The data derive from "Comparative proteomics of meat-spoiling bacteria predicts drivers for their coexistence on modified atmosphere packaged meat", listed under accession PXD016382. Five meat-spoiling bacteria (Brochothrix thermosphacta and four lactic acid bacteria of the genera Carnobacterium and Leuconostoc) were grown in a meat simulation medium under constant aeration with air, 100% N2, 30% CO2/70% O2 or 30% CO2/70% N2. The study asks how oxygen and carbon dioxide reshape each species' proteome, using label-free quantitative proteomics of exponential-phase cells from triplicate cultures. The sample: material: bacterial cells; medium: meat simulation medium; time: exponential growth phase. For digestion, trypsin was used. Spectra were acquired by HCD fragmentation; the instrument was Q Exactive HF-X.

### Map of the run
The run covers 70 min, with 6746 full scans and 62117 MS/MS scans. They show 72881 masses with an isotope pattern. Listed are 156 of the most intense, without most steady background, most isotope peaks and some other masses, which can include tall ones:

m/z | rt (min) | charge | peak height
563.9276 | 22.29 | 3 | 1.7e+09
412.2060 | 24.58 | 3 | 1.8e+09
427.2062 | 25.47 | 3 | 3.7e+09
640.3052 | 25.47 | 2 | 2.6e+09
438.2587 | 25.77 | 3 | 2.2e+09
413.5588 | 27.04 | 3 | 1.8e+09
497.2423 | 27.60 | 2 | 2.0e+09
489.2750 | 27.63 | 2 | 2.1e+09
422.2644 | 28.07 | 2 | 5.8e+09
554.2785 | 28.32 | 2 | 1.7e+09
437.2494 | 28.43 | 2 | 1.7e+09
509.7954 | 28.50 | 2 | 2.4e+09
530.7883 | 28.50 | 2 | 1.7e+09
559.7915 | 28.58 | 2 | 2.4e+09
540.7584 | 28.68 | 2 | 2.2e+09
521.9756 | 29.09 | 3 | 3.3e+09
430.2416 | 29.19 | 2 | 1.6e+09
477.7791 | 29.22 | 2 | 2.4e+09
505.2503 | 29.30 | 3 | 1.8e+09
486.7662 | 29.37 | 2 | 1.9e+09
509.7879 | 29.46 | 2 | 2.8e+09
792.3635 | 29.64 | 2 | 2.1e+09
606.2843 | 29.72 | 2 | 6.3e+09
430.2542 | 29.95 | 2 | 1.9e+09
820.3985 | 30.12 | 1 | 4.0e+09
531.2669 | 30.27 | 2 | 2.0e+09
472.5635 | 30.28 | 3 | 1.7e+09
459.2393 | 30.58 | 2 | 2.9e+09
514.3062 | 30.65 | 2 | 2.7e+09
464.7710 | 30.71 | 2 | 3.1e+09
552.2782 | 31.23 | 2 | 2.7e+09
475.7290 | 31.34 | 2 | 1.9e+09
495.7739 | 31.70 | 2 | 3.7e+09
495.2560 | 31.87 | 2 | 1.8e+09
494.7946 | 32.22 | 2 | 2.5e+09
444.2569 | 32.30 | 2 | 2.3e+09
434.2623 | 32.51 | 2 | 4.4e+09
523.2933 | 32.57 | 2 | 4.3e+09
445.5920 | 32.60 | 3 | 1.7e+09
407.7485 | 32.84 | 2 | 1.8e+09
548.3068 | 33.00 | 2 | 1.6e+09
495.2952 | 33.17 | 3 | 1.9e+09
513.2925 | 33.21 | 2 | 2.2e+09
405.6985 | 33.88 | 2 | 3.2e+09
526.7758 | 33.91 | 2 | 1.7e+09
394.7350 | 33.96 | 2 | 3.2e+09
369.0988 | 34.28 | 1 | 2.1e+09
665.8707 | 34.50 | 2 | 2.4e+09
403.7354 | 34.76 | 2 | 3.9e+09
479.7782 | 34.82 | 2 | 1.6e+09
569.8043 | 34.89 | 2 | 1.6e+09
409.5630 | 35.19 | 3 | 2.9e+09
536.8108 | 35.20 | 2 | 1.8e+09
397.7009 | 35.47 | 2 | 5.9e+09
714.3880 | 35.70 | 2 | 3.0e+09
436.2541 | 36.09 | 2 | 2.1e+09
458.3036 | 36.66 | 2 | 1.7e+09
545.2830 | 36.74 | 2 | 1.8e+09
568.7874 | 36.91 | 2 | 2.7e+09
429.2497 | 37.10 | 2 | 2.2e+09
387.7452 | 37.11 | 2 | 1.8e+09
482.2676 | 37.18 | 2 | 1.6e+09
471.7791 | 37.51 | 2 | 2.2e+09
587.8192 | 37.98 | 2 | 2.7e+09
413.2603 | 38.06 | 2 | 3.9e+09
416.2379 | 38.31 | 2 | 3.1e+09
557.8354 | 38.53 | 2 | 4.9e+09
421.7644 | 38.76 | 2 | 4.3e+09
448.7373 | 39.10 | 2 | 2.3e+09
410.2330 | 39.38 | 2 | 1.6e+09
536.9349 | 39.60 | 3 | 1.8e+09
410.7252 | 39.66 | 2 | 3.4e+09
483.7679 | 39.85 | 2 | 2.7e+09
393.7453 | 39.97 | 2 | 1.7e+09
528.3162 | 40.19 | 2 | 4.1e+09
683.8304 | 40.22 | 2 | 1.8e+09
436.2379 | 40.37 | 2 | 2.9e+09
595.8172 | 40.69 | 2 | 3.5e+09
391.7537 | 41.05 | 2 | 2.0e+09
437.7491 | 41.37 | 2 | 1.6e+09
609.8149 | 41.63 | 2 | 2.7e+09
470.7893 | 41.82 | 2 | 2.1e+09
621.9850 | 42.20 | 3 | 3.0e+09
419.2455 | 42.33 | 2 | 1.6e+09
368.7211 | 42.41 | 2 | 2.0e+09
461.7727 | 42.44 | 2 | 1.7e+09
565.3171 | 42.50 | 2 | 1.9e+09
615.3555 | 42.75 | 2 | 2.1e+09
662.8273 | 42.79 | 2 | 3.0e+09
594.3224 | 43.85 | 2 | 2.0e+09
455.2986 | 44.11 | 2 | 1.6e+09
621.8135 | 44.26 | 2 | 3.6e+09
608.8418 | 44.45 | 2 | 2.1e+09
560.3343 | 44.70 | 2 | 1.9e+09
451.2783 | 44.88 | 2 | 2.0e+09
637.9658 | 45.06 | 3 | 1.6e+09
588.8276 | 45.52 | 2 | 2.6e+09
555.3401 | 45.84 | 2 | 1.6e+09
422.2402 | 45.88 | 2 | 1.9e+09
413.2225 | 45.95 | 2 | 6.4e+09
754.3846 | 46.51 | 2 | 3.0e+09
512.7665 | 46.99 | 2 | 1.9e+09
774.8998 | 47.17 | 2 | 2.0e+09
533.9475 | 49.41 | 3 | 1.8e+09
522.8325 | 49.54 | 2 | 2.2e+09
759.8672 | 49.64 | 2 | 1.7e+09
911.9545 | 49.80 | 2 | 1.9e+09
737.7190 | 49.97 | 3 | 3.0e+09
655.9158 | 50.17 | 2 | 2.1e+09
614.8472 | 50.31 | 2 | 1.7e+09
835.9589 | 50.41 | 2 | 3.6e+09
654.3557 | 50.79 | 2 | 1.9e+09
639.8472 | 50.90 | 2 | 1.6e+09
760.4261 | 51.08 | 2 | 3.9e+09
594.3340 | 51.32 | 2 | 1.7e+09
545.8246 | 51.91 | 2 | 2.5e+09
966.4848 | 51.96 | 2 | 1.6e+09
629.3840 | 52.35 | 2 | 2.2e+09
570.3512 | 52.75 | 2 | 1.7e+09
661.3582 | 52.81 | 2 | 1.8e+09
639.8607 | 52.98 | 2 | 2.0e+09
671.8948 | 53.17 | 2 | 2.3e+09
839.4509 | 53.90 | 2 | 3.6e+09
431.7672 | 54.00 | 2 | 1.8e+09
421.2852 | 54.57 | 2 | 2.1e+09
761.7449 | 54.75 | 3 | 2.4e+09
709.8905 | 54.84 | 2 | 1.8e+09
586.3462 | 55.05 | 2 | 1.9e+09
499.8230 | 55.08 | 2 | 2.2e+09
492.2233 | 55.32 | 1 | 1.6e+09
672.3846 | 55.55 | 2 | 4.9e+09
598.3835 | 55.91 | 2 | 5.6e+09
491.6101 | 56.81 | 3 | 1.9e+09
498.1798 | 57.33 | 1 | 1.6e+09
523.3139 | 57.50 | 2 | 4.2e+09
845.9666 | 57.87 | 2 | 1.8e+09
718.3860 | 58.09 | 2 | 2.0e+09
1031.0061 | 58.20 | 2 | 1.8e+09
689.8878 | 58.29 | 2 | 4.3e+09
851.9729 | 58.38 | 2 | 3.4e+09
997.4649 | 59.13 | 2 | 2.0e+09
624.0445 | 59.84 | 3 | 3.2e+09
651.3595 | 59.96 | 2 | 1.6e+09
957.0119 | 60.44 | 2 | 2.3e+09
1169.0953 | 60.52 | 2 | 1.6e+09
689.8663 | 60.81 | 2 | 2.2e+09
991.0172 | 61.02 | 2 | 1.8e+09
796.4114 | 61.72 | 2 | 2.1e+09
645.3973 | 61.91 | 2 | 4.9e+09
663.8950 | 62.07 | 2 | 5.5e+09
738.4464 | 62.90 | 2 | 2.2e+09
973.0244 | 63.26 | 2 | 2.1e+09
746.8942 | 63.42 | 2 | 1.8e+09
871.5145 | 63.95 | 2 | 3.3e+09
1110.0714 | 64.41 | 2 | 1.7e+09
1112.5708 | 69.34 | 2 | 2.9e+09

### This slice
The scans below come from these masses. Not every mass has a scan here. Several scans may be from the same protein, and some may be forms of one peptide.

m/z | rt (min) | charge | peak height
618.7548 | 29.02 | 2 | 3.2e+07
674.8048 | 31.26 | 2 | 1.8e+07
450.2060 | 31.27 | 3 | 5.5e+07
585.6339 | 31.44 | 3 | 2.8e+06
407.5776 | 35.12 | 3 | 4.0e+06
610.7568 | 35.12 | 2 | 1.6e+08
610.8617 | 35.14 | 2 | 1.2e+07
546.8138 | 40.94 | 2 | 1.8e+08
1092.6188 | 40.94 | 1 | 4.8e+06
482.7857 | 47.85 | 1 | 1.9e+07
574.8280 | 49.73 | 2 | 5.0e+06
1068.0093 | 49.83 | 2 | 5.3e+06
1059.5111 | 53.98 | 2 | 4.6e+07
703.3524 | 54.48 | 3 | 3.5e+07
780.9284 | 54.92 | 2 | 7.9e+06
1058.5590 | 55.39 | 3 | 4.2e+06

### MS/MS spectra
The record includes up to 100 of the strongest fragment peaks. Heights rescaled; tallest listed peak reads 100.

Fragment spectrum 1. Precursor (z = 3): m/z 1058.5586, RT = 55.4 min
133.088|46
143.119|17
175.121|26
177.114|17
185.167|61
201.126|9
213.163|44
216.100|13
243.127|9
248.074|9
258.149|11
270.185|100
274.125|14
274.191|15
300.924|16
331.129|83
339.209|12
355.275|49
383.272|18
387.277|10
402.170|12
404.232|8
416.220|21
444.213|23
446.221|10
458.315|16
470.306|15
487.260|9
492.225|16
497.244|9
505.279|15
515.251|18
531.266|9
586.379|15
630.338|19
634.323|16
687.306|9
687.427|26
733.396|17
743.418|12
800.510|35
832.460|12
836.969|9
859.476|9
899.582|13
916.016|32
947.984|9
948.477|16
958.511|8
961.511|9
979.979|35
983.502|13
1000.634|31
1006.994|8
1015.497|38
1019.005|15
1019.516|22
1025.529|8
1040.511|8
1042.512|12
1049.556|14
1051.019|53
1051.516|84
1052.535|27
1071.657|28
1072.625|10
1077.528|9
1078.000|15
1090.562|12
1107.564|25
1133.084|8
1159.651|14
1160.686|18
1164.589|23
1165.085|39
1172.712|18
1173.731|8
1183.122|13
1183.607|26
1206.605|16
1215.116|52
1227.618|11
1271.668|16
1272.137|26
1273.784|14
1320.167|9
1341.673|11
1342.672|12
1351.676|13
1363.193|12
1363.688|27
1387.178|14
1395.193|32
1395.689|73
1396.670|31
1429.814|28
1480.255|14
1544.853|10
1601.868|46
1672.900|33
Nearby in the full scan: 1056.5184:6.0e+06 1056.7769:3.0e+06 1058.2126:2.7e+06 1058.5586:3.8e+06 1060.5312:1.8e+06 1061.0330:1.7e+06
Match: VIGISC[+57.0215]ITNLAAGM[+15.9949]QATLNHEEVVETTQR selected as M+2
Est. probability: 0.90
Explained peaks:
175.121 y1+
185.167 a2+
213.163 b2+
258.149 internal GIS
270.185 b3+
355.275 a4+
383.272 b4+
404.232 y3+
470.306 b5+
505.279 y4+
630.338 b6+
634.323 y5+
733.396 y6+
743.418 b7+
832.460 y7+
947.984 y17-CH4SO++
958.511 b9+
961.511 y8+
979.979 y17++
983.502 y18-CH4SO++
1006.994 y18-NH3++
1015.497 y18++
1042.512 y19-NH3++
1051.019 y19++
1051.516 y19++ isotope
1090.562 y9+
1107.564 y20++
1164.589 y21++
1165.085 y21++ isotope
1206.605 y22-NH3++
1215.116 y22++
1227.618 y10+
1271.668 y23++
1341.673 y11+
1342.672 y24-H2O++
1351.676 y24++
1395.193 y25++
1395.689 y25++ isotope
1480.255 y27++

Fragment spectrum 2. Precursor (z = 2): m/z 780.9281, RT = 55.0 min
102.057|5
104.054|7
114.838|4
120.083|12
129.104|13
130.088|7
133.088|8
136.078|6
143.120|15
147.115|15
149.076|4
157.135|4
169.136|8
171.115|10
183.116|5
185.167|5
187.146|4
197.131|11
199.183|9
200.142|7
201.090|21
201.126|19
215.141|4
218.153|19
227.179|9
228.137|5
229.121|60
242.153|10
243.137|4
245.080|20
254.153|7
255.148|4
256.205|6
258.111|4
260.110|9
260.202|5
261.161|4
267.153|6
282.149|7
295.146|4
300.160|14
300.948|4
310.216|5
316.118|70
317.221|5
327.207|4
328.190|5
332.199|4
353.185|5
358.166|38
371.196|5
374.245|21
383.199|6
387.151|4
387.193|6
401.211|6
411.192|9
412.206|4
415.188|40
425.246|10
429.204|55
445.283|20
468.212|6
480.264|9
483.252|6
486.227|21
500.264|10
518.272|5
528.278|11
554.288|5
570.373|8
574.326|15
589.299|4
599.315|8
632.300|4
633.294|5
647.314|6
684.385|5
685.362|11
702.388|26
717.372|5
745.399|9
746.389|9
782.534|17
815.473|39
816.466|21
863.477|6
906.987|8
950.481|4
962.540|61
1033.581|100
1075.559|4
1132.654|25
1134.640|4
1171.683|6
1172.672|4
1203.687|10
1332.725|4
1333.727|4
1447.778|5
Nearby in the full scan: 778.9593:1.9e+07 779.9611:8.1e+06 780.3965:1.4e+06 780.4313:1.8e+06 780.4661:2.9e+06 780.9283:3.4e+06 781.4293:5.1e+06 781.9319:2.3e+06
Match: IDEAVAFIQEAGVAK
Est. probability: 0.99
Explained peaks:
102.057 Imm-E
120.083 Imm-F
129.104 y1-H2O+
130.088 y1-NH3+
143.120 internal AV-CO
147.115 y1+
171.115 internal AV
200.142 y2-H2O+
201.090 internal EA
201.126 a2+
218.153 y2+
228.137 internal AGV
229.121 b2+
242.153 internal IQ
245.080 internal DE
258.111 internal QE
261.161 internal FI
282.149 internal EAV-H2O
300.160 internal EAV
316.118 internal DEA
317.221 y3+
332.199 internal AFI
353.185 internal IQE-H2O
358.166 b3+
371.196 internal IQE
374.245 y4+
401.211 a4+
411.192 b4-H2O+
415.188 internal DEAV
429.204 b4+
445.283 y5+
518.272 internal FIQE
528.278 b5+
574.326 y6+
599.315 b6+
685.362 y7-NH3+
702.388 y7+
746.389 b7+
815.473 y8+
962.540 y9+
1033.581 y10+
1132.654 y11+
1203.687 y12+
1332.725 y13+
1333.727 y13+ isotope

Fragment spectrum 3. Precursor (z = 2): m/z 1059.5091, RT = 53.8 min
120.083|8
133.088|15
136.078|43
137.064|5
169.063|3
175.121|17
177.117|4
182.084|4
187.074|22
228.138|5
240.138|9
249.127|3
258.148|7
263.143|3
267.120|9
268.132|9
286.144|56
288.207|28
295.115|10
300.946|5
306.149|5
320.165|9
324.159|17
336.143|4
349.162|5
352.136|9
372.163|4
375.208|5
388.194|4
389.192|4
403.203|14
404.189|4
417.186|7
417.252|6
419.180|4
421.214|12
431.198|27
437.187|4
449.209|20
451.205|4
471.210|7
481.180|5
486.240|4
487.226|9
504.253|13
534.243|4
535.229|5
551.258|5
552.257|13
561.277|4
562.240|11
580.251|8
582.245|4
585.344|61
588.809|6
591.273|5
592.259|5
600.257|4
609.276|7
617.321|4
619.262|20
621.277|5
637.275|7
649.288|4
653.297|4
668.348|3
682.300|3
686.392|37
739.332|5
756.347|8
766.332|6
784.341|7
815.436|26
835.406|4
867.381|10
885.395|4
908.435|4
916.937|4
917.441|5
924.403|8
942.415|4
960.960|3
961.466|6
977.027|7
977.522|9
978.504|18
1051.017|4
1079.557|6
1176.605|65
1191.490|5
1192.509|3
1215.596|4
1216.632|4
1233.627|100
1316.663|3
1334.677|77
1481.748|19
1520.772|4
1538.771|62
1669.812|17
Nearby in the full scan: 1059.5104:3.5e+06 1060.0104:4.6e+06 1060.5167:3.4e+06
Match: EGVYMGFTGPTYETPAEIR
Est. probability: 0.99
Explained peaks:
120.083 Imm-F
136.078 Imm-Y
169.063 b2-H2O+
175.121 y1+
187.074 b2+
249.127 internal FT
258.148 a3+
263.143 internal VY
267.120 internal YM-CO
268.132 b3-H2O+
286.144 b3+
288.207 y2+
295.115 internal YM
306.149 internal GFT
320.165 internal GVY
336.143 internal MGF
352.136 internal YMG
403.203 internal FTGP
417.252 y3+
421.214 a4+
431.198 b4-H2O+
449.209 b4+
451.205 internal GVYM
552.257 a5+
562.240 b5-H2O+
580.251 b5+
585.344 y5+
588.809 y10++
609.276 a6+
617.321 y11++
619.262 b6-H2O+
637.275 b6+
686.392 y6+
756.347 a7+
766.332 b7-H2O+
784.341 b7+
815.436 y7+
835.406 y15++
867.381 b8-H2O+
885.395 b8+
908.435 y16-NH3++
916.937 y16++
917.441 y16++ isotope
924.403 b9-H2O+
942.415 b9+
978.504 y8+
1079.557 y9+
1176.605 y10+
1233.627 y11+
1316.663 y12-H2O+
1334.677 y12+
1481.748 y13+
1538.771 y14+
1669.812 y15+

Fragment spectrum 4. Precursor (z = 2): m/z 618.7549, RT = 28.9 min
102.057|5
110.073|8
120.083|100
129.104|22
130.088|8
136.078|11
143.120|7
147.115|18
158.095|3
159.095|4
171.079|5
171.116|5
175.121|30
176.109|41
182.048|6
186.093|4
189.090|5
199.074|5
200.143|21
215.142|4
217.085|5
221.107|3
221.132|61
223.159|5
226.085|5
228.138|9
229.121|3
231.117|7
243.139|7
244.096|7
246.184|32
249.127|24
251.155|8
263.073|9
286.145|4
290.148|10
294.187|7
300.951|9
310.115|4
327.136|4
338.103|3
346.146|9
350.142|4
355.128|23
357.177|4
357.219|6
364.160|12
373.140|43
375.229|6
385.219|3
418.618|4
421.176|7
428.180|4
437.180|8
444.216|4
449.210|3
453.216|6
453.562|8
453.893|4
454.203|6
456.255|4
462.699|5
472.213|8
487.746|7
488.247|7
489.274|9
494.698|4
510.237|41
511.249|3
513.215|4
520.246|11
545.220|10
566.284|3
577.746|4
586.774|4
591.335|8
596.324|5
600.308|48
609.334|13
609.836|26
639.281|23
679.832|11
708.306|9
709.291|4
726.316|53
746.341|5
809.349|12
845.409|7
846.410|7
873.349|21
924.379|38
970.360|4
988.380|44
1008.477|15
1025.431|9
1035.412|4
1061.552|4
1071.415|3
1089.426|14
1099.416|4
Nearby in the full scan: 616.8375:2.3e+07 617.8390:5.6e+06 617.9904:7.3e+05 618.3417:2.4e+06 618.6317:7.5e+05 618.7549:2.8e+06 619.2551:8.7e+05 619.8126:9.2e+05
Match: FTDM[+15.9949]SEGYDR
Est. probability: 0.99
Explained peaks:
102.057 Imm-E
120.083 Imm-F
136.078 Imm-Y
158.095 y1-NH3+
175.121 y1+
189.090 internal TD-CO
199.074 internal TD-H2O
217.085 internal TD
221.132 a2+
231.117 b2-H2O+
249.127 b2+
263.073 internal DM[+15.9949]
290.148 y2+
346.146 b3-H2O+
350.142 internal EGY
364.160 b3+
428.180 y7-H2O++
437.180 y7++
453.216 y3+
494.698 y8++
510.237 y4+
513.215 y9-CH4SO++
545.220 y9++
639.281 y5+
708.306 y6-H2O+
709.291 y6-NH3+
726.316 y6+
809.349 y7-CH4SO+
873.349 y7+
924.379 y8-CH4SO+
970.360 y8-H2O+
988.380 y8+
1025.431 y9-CH4SO+
1071.415 y9-H2O+
1089.426 y9+

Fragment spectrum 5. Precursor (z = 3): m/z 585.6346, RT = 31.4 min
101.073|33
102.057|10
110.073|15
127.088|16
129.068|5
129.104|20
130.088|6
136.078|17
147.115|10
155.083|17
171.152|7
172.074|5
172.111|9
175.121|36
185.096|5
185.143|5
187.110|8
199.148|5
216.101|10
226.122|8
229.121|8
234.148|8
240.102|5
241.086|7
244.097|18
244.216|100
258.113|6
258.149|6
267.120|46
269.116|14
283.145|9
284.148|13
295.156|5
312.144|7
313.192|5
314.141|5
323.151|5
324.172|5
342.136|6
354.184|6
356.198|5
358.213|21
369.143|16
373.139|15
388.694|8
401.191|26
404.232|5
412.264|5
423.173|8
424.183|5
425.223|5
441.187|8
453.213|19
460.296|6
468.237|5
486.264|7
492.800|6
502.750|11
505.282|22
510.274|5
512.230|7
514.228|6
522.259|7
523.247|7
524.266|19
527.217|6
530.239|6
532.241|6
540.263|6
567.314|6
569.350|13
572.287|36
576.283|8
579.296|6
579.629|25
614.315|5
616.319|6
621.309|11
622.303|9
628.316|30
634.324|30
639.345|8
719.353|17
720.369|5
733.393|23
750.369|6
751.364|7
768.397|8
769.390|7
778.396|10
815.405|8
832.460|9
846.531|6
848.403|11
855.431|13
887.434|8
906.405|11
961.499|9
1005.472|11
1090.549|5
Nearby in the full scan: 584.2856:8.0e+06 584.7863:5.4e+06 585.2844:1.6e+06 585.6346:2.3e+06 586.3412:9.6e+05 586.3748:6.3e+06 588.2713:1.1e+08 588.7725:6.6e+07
Match: QATLNHEEVVETTQR
Est. probability: 0.99
Explained peaks:
101.073 a1+
102.057 Imm-E
110.073 Imm-H
172.111 a2+
175.121 y1+
283.145 b3-H2O+
324.172 b6-H2O++
388.694 b7-H2O++
404.232 y3+
453.213 b8-H2O++
502.750 b9-H2O++
505.282 y4+
510.274 b5-H2O+
579.629 p-H2O+++
614.315 y10++
616.319 y5-H2O+
634.324 y5+
719.353 y12-NH3++
733.393 y6+
769.390 y13-H2O++
778.396 y13++
832.460 y7+
906.405 b8-NH3+
961.499 y8+
1005.472 b9-NH3+
1090.549 y9+

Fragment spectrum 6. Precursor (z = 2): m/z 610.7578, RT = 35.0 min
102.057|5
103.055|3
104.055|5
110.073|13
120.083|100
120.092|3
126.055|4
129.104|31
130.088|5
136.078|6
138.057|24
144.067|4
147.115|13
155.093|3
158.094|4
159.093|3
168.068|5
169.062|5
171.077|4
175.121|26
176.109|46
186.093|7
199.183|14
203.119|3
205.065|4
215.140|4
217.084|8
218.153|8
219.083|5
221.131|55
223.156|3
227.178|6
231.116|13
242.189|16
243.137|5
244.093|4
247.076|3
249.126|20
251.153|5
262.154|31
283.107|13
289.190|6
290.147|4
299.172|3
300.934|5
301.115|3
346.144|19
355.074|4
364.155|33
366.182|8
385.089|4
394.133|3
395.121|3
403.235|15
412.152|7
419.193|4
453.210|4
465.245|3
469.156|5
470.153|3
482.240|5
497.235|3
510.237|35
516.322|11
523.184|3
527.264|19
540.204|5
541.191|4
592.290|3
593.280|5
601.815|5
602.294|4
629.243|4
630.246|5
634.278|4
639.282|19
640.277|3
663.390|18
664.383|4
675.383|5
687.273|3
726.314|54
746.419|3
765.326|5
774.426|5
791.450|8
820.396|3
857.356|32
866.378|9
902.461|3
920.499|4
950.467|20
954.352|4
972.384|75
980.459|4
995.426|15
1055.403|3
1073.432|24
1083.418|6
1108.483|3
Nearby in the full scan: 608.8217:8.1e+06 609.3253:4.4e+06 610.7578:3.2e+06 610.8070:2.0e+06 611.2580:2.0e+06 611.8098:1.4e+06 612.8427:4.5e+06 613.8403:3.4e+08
Relative to scan 4, the neutral mass is about 15.99 Da lighter. Recurring here: scan 4's b2+, b3+, y1+, y2+, y4+, y5+ and y6+. Shifted by that mass: that scan's y7+ to 857.356, y8+ to 972.384, y9+ to 1073.432.
Match: FTDMSEGYDR
Est. probability: 0.99
Explained peaks:
102.057 Imm-E
104.055 Imm-M
120.083 Imm-F
136.078 Imm-Y
158.094 y1-NH3+
175.121 y1+
217.084 internal TD
219.083 internal MS
221.131 a2+
231.116 b2-H2O+
247.076 internal DM
249.126 b2+
290.147 y2+
346.144 b3-H2O+
364.155 b3+
510.237 y4+
639.282 y5+
726.314 y6+
857.356 y7+
972.384 y8+
1073.432 y9+

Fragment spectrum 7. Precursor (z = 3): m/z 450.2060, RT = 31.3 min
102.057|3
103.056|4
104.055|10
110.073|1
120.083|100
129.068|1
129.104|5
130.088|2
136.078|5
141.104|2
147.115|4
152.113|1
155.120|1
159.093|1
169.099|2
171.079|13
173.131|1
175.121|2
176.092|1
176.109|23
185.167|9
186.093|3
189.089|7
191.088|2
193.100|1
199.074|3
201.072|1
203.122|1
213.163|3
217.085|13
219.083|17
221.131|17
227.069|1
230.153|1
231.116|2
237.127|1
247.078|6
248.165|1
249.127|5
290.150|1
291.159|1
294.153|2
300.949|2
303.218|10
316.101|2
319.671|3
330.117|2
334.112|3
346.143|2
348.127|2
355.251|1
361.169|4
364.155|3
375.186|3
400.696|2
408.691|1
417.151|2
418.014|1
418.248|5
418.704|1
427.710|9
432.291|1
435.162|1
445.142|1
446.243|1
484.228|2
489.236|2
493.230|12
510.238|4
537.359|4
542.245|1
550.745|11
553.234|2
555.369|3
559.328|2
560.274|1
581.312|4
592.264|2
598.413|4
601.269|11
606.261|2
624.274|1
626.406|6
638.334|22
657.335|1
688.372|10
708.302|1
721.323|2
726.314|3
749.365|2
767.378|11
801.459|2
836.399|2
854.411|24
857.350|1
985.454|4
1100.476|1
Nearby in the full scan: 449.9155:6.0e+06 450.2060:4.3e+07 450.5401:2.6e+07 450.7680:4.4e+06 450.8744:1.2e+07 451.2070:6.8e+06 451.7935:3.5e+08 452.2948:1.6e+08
Compared with scan 6, this peptide measures about 128.10 Da heavier. Recurring here: scan 6's b2+ and b3+. Shifted by that mass: scan 6's y1+ to 303.218 (y2+ here), y2+ to 418.248 (y3+ here), y4+ to 638.334 (y5+ here), y5+ to 767.378 (y6+ here), y6+ to 854.411 (y7+ here).
Match: FTDMSEGYDRK
Est. probability: 0.99
Explained peaks:
102.057 Imm-E
104.055 Imm-M
120.083 Imm-F
129.104 y1-H2O+
130.088 y1-NH3+
136.078 Imm-Y
147.115 y1+
152.113 y2++
189.089 internal TD-CO
191.088 internal MS-CO
199.074 internal TD-H2O
201.072 internal MS-H2O
217.085 internal TD
219.083 internal MS
221.131 a2+
231.116 b2-H2O+
247.078 internal DM
249.127 b2+
291.159 y4++
303.218 y2+
316.101 internal DMS-H2O
319.671 y5++
330.117 internal TDM-H2O
334.112 internal DMS
346.143 b3-H2O+
348.127 internal TDM
364.155 b3+
375.186 y6-H2O++
418.248 y3+
418.704 y7-H2O++
427.710 y7++
435.162 internal TDMS
484.228 y8-H2O++
493.230 y8++
550.745 y9++
581.312 y4+
592.264 y10-H2O++
601.269 y10++
638.334 y5+
749.365 y6-H2O+
767.378 y6+
836.399 y7-H2O+
854.411 y7+
985.454 y8+
1100.476 y9+

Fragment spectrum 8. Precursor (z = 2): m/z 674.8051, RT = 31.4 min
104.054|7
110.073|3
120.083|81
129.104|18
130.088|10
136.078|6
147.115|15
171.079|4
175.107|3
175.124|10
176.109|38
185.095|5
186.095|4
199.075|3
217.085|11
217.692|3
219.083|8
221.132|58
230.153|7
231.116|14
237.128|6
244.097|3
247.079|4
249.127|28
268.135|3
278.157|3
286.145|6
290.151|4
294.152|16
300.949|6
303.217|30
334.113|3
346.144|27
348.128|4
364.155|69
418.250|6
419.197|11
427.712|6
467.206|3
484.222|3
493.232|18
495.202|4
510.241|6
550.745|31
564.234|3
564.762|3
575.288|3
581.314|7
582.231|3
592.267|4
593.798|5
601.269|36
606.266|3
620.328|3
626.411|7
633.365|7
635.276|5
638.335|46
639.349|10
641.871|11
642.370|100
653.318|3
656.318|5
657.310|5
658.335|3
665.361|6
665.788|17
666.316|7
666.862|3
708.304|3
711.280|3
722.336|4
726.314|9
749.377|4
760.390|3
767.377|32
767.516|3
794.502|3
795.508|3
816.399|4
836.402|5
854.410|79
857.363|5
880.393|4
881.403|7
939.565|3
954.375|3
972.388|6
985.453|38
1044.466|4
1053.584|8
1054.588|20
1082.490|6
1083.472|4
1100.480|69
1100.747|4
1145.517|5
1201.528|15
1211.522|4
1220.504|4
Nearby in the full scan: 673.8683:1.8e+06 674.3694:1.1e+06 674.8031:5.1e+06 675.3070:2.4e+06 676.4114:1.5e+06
The same neutral mass as scan 7, in a different charge state and at about the same time. Recurring here: scan 7's y6+, y7+, y7++, y8+, y8++, y9+, y9++ and y10++.
Match: FTDMSEGYDRK
Est. probability: 0.99
Explained peaks:
104.054 Imm-M
120.083 Imm-F
129.104 y1-H2O+
130.088 y1-NH3+
136.078 Imm-Y
147.115 y1+
199.075 internal TD-H2O
217.085 internal TD
219.083 internal MS
221.132 a2+
231.116 b2-H2O+
247.079 internal DM
249.127 b2+
303.217 y2+
334.113 internal DMS
346.144 b3-H2O+
348.128 internal TDM
364.155 b3+
418.250 y3+
419.197 y7-NH3++
427.712 y7++
484.222 y8-H2O++
493.232 y8++
495.202 b4+
550.745 y9++
581.314 y4+
582.231 b5+
592.267 y10-H2O++
601.269 y10++
620.328 y5-H2O+
638.335 y5+
711.280 b6+
767.377 y6+
836.402 y7-H2O+
854.410 y7+
985.453 y8+
1100.480 y9+
1201.528 y10+

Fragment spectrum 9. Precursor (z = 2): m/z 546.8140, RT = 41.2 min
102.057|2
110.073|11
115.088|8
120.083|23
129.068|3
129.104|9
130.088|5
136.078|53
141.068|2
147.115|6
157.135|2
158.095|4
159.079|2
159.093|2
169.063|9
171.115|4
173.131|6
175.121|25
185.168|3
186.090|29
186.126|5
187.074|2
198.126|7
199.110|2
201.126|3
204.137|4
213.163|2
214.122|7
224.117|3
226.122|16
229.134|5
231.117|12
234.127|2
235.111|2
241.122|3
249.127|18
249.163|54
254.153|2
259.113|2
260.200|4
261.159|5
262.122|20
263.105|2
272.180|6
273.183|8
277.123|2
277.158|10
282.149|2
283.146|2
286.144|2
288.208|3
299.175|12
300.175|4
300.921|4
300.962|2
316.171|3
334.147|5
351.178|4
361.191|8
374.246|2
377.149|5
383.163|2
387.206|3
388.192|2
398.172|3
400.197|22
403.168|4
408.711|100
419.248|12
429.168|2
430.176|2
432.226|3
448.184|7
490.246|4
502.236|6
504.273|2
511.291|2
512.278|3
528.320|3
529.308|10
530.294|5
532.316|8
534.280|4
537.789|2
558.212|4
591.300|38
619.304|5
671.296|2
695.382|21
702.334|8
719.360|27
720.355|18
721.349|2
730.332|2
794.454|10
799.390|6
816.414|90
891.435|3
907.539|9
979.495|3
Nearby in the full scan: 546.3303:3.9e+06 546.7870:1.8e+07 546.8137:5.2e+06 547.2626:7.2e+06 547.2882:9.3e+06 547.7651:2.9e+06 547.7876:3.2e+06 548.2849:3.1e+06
Match: GQLVYGTLGGK
Est. probability: 0.99
Explained peaks:
129.104 y1-H2O+
130.088 y1-NH3+
136.078 Imm-Y
147.115 y1+
158.095 a2+
169.063 b2-NH3+
186.090 b2+
186.126 y2-H2O+
204.137 y2+
261.159 y3+
282.149 b3-NH3+
299.175 b3+
374.246 y4+
532.316 y6+
695.382 y7+
794.454 y8+
907.539 y9+
Likely co-fragmented peptide: IYPQGDMLR (2+, m/z 546.79): y1+ 175.121, b2+ 277.158, y2+ 288.208, y3+ 419.248, y4+ 534.280, y5+ 591.300, y6+ 719.360, y7+ 816.414

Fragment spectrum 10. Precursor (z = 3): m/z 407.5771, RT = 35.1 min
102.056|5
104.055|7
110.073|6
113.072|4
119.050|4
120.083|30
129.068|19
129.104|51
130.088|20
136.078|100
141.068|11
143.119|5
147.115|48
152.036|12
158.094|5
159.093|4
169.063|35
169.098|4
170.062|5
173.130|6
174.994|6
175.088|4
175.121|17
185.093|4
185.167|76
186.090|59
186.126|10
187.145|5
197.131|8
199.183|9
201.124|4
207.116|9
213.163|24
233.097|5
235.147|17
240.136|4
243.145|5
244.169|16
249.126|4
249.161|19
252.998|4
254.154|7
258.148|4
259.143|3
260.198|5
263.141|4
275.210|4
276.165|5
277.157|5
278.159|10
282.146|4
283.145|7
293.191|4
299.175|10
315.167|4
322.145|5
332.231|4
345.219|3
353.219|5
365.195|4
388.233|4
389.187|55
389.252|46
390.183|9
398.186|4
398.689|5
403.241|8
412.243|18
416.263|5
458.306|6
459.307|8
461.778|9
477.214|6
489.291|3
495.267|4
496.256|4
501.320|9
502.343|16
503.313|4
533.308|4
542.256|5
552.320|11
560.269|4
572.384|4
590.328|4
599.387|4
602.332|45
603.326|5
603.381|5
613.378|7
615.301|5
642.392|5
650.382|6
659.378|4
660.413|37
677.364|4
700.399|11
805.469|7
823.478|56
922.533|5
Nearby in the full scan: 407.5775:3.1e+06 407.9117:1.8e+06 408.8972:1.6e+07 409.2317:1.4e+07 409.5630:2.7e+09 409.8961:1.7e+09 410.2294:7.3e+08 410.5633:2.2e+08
Compared with scan 9, the neutral mass is about 128.10 Da heavier. The peaks in common include scan 9's b2+, b3+ and y1+. Shifted by that mass: that scan's y2+ to 332.231 (y3+ here), y3+ to 389.252 (y4+ here), y4+ to 502.343 (y5+ here), y6+ to 660.413 (y7+ here), y7+ to 823.478 (y8+ here).
Match: GQLVYGTLGGKK
Est. probability: 0.99
Explained peaks:
129.104 y1-H2O+
130.088 y1-NH3+
136.078 Imm-Y
147.115 y1+
158.094 a2+
169.063 b2-NH3+
186.090 b2+
275.210 y2+
282.146 b3-NH3+
293.191 y6-H2O++
299.175 b3+
322.145 internal YGT
332.231 y3+
389.252 y4+
403.241 y8-H2O++
412.243 y8++
461.778 y9++
502.343 y5+
660.413 y7+
805.469 y8-H2O+
823.478 y8+

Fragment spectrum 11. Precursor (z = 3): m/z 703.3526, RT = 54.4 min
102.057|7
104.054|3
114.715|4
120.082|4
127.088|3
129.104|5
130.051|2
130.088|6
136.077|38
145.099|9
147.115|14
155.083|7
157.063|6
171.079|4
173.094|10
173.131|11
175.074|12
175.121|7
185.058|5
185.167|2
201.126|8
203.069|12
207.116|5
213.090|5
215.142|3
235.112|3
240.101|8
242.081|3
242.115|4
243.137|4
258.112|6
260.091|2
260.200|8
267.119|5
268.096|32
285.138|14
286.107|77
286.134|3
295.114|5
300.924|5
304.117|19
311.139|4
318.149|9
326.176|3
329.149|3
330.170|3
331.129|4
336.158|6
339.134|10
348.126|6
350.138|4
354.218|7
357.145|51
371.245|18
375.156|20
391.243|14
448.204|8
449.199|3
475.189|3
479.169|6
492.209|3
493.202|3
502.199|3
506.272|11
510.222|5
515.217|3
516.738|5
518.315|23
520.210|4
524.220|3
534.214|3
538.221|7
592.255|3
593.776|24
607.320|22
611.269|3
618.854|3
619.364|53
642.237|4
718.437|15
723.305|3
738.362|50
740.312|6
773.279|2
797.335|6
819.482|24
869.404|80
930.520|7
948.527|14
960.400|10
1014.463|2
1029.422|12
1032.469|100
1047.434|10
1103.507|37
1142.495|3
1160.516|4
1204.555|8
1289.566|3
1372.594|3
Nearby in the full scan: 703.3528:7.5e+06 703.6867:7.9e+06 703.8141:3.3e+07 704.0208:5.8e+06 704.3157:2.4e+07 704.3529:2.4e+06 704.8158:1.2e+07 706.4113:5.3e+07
Match: FHYYEGYSLETVTFPVR
Est. probability: 0.99
Explained peaks:
102.057 Imm-E
120.082 Imm-F
136.077 Imm-Y
175.121 y1+
285.138 b2+
330.170 internal SLE
350.138 internal YEG
354.218 y3-NH3+
371.245 y3+
448.204 b3+
515.217 b8-H2O++
518.315 y4+
524.220 b8++
611.269 b4+
619.364 y5+
718.437 y6+
740.312 b5+
797.335 b6+
819.482 y7+
869.404 b14++
930.520 y8-H2O+
948.527 y8+
960.400 b7+
1029.422 b8-H2O+
1047.434 b8+
1160.516 b9+
1289.566 b10+
1372.594 b11-H2O+
Likely co-fragmented peptide: DSTAYMMTDMLK (2+, m/z 703.82): y1+ 147.115, b2+ 203.069, y2+ 260.200, b3+ 304.117, b4+ 375.156, y3+ 391.243, y4+ 506.272, b5+ 538.221, y5+ 607.320, y6+ 738.362, y8+ 1032.469, y9+ 1103.507, y10+ 1204.555

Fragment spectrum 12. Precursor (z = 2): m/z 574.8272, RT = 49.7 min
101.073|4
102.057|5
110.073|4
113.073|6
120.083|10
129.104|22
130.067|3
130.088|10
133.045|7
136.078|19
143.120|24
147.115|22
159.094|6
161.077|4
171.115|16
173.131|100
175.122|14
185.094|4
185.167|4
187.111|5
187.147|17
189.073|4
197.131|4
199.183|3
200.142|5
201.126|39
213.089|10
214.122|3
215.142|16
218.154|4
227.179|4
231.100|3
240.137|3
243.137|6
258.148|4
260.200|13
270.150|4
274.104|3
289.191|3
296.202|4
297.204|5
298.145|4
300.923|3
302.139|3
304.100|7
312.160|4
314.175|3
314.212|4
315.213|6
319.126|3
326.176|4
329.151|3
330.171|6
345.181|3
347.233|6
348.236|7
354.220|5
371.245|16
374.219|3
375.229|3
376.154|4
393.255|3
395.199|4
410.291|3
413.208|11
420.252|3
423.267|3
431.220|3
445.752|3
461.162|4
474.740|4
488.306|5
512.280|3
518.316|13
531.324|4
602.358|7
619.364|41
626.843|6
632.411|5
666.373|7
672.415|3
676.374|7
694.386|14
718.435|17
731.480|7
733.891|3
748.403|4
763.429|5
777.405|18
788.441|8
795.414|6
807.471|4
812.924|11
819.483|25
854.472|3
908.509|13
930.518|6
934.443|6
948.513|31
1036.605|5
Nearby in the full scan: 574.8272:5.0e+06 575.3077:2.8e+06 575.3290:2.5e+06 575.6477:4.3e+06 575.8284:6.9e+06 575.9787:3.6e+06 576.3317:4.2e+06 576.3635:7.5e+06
Relative to scan 11, this peptide measures about 959.40 Da lighter. Shared peaks include that scan's y1+, y3+, y4+, y5+, y6+ and y7+. Shifted by that mass: scan 11's b9+ to 201.126 (b2+ here), b10+ to 330.171 (b3+ here).
Match: SLETVTFPVR
Est. probability: 0.99
Explained peaks:
102.057 Imm-E
120.083 Imm-F
173.131 a2+
175.122 y1+
201.126 b2+
312.160 b3-H2O+
330.171 b3+
354.220 y3-NH3+
371.245 y3+
413.208 b4-H2O+
431.220 b4+
512.280 b5-H2O+
518.316 y4+
619.364 y5+
718.435 y6+
819.483 y7+
930.518 y8-H2O+

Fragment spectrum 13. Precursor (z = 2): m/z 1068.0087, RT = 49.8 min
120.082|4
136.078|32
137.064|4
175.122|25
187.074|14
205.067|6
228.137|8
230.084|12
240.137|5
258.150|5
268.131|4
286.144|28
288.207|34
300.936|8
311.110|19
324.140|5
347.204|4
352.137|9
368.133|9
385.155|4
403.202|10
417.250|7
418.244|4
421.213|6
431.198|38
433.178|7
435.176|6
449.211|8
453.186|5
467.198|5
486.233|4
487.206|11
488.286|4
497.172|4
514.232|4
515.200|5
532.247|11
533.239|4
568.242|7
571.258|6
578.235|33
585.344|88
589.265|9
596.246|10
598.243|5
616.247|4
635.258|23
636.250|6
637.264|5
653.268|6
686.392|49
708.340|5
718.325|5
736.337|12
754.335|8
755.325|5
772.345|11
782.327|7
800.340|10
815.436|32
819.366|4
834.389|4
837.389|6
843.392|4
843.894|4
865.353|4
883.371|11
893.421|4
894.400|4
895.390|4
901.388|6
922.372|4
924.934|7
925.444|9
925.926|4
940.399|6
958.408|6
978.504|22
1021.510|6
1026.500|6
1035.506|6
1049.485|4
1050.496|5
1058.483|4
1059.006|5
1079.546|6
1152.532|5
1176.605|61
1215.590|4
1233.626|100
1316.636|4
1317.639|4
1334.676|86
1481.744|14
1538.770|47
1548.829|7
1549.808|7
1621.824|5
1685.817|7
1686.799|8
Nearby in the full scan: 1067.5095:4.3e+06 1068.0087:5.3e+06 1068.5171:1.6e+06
Match: EGVYM[+15.9949]GFTGPTYETPAEIR selected as M+1
Est. probability: 0.99
Explained peaks:
120.082 Imm-F
136.078 Imm-Y
175.122 y1+
187.074 b2+
205.067 internal M[+15.9949]G
258.150 a3+
268.131 b3-H2O+
286.144 b3+
288.207 y2+
311.110 internal YM[+15.9949]
352.137 internal M[+15.9949]GF
368.133 internal YM[+15.9949]G
403.202 internal FTGP
417.250 y3+
421.213 a4+
431.198 b4-H2O+
449.211 b4+
453.186 internal M[+15.9949]GFT
488.286 y4+
515.200 internal YM[+15.9949]GF
532.247 b5-CH4SO+
578.235 b5-H2O+
585.344 y5+
589.265 b6-CH4SO+
596.246 b5+
635.258 b6-H2O+
653.268 b6+
686.392 y6+
736.337 b7-CH4SO+
772.345 a7+
782.327 b7-H2O+
800.340 b7+
815.436 y7+
837.389 b8-CH4SO+
883.371 b8-H2O+
901.388 b8+
924.934 y16++
925.444 y16++ isotope
940.399 b9-H2O+
958.408 b9+
978.504 y8+
1035.506 p-CH4SO++
1079.546 y9+
1176.605 y10+
1233.626 y11+
1317.639 y12-NH3+
1334.676 y12+
1481.744 y13+
1538.770 y14+
1685.817 y15+

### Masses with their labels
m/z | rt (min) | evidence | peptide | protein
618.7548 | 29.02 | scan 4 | FTDM[+15.9949]SEGYDR | Purine nucleoside phosphorylase (A0A7Z8G4G9)
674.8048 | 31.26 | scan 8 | FTDMSEGYDRK | Purine nucleoside phosphorylase (A0A7Z8G4G9)
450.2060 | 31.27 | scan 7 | FTDMSEGYDRK | Purine nucleoside phosphorylase (A0A7Z8G4G9)
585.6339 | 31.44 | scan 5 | QATLNHEEVVETTQR | Purine nucleoside phosphorylase (A0A7Z8G4G9)
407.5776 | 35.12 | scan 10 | GQLVYGTLGGKK | Purine nucleoside phosphorylase (A0A7Z8G4G9)
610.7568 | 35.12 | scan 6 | FTDMSEGYDR | Purine nucleoside phosphorylase (A0A7Z8G4G9)
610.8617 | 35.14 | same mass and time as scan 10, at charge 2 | GQLVYGTLGGKK | Purine nucleoside phosphorylase (A0A7Z8G4G9)
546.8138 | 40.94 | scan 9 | GQLVYGTLGGK | Purine nucleoside phosphorylase (A0A7Z8G4G9)
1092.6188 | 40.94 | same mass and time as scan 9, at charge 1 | GQLVYGTLGGK | Purine nucleoside phosphorylase (A0A7Z8G4G9)
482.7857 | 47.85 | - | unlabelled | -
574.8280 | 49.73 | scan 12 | SLETVTFPVR | Purine nucleoside phosphorylase (A0A7Z8G4G9)
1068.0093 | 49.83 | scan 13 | EGVYM[+15.9949]GFTGPTYETPAEIR selected as M+1 | Purine nucleoside phosphorylase (A0A7Z8G4G9)
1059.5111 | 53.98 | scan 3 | EGVYMGFTGPTYETPAEIR | Purine nucleoside phosphorylase (A0A7Z8G4G9)
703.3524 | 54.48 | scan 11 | FHYYEGYSLETVTFPVR | Purine nucleoside phosphorylase (A0A7Z8G4G9)
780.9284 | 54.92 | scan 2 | IDEAVAFIQEAGVAK | Purine nucleoside phosphorylase (A0A7Z8G4G9)
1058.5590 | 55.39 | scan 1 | VIGISC[+57.0215]ITNLAAGM[+15.9949]QATLNHEEVVETTQR selected as M+2 | Purine nucleoside phosphorylase (A0A7Z8G4G9)

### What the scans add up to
- Scans 1, 2, 3, 4, 5, 6, 7, 8, 9, 10, 11, 12 and 13: 10 peptides of Purine nucleoside phosphorylase (CKN69_05980, A0A7Z8G4G9). These scans cover residues 9-23, 65-76, 84-100, 155-165, 183-201 and 229-257 of its 273 residues.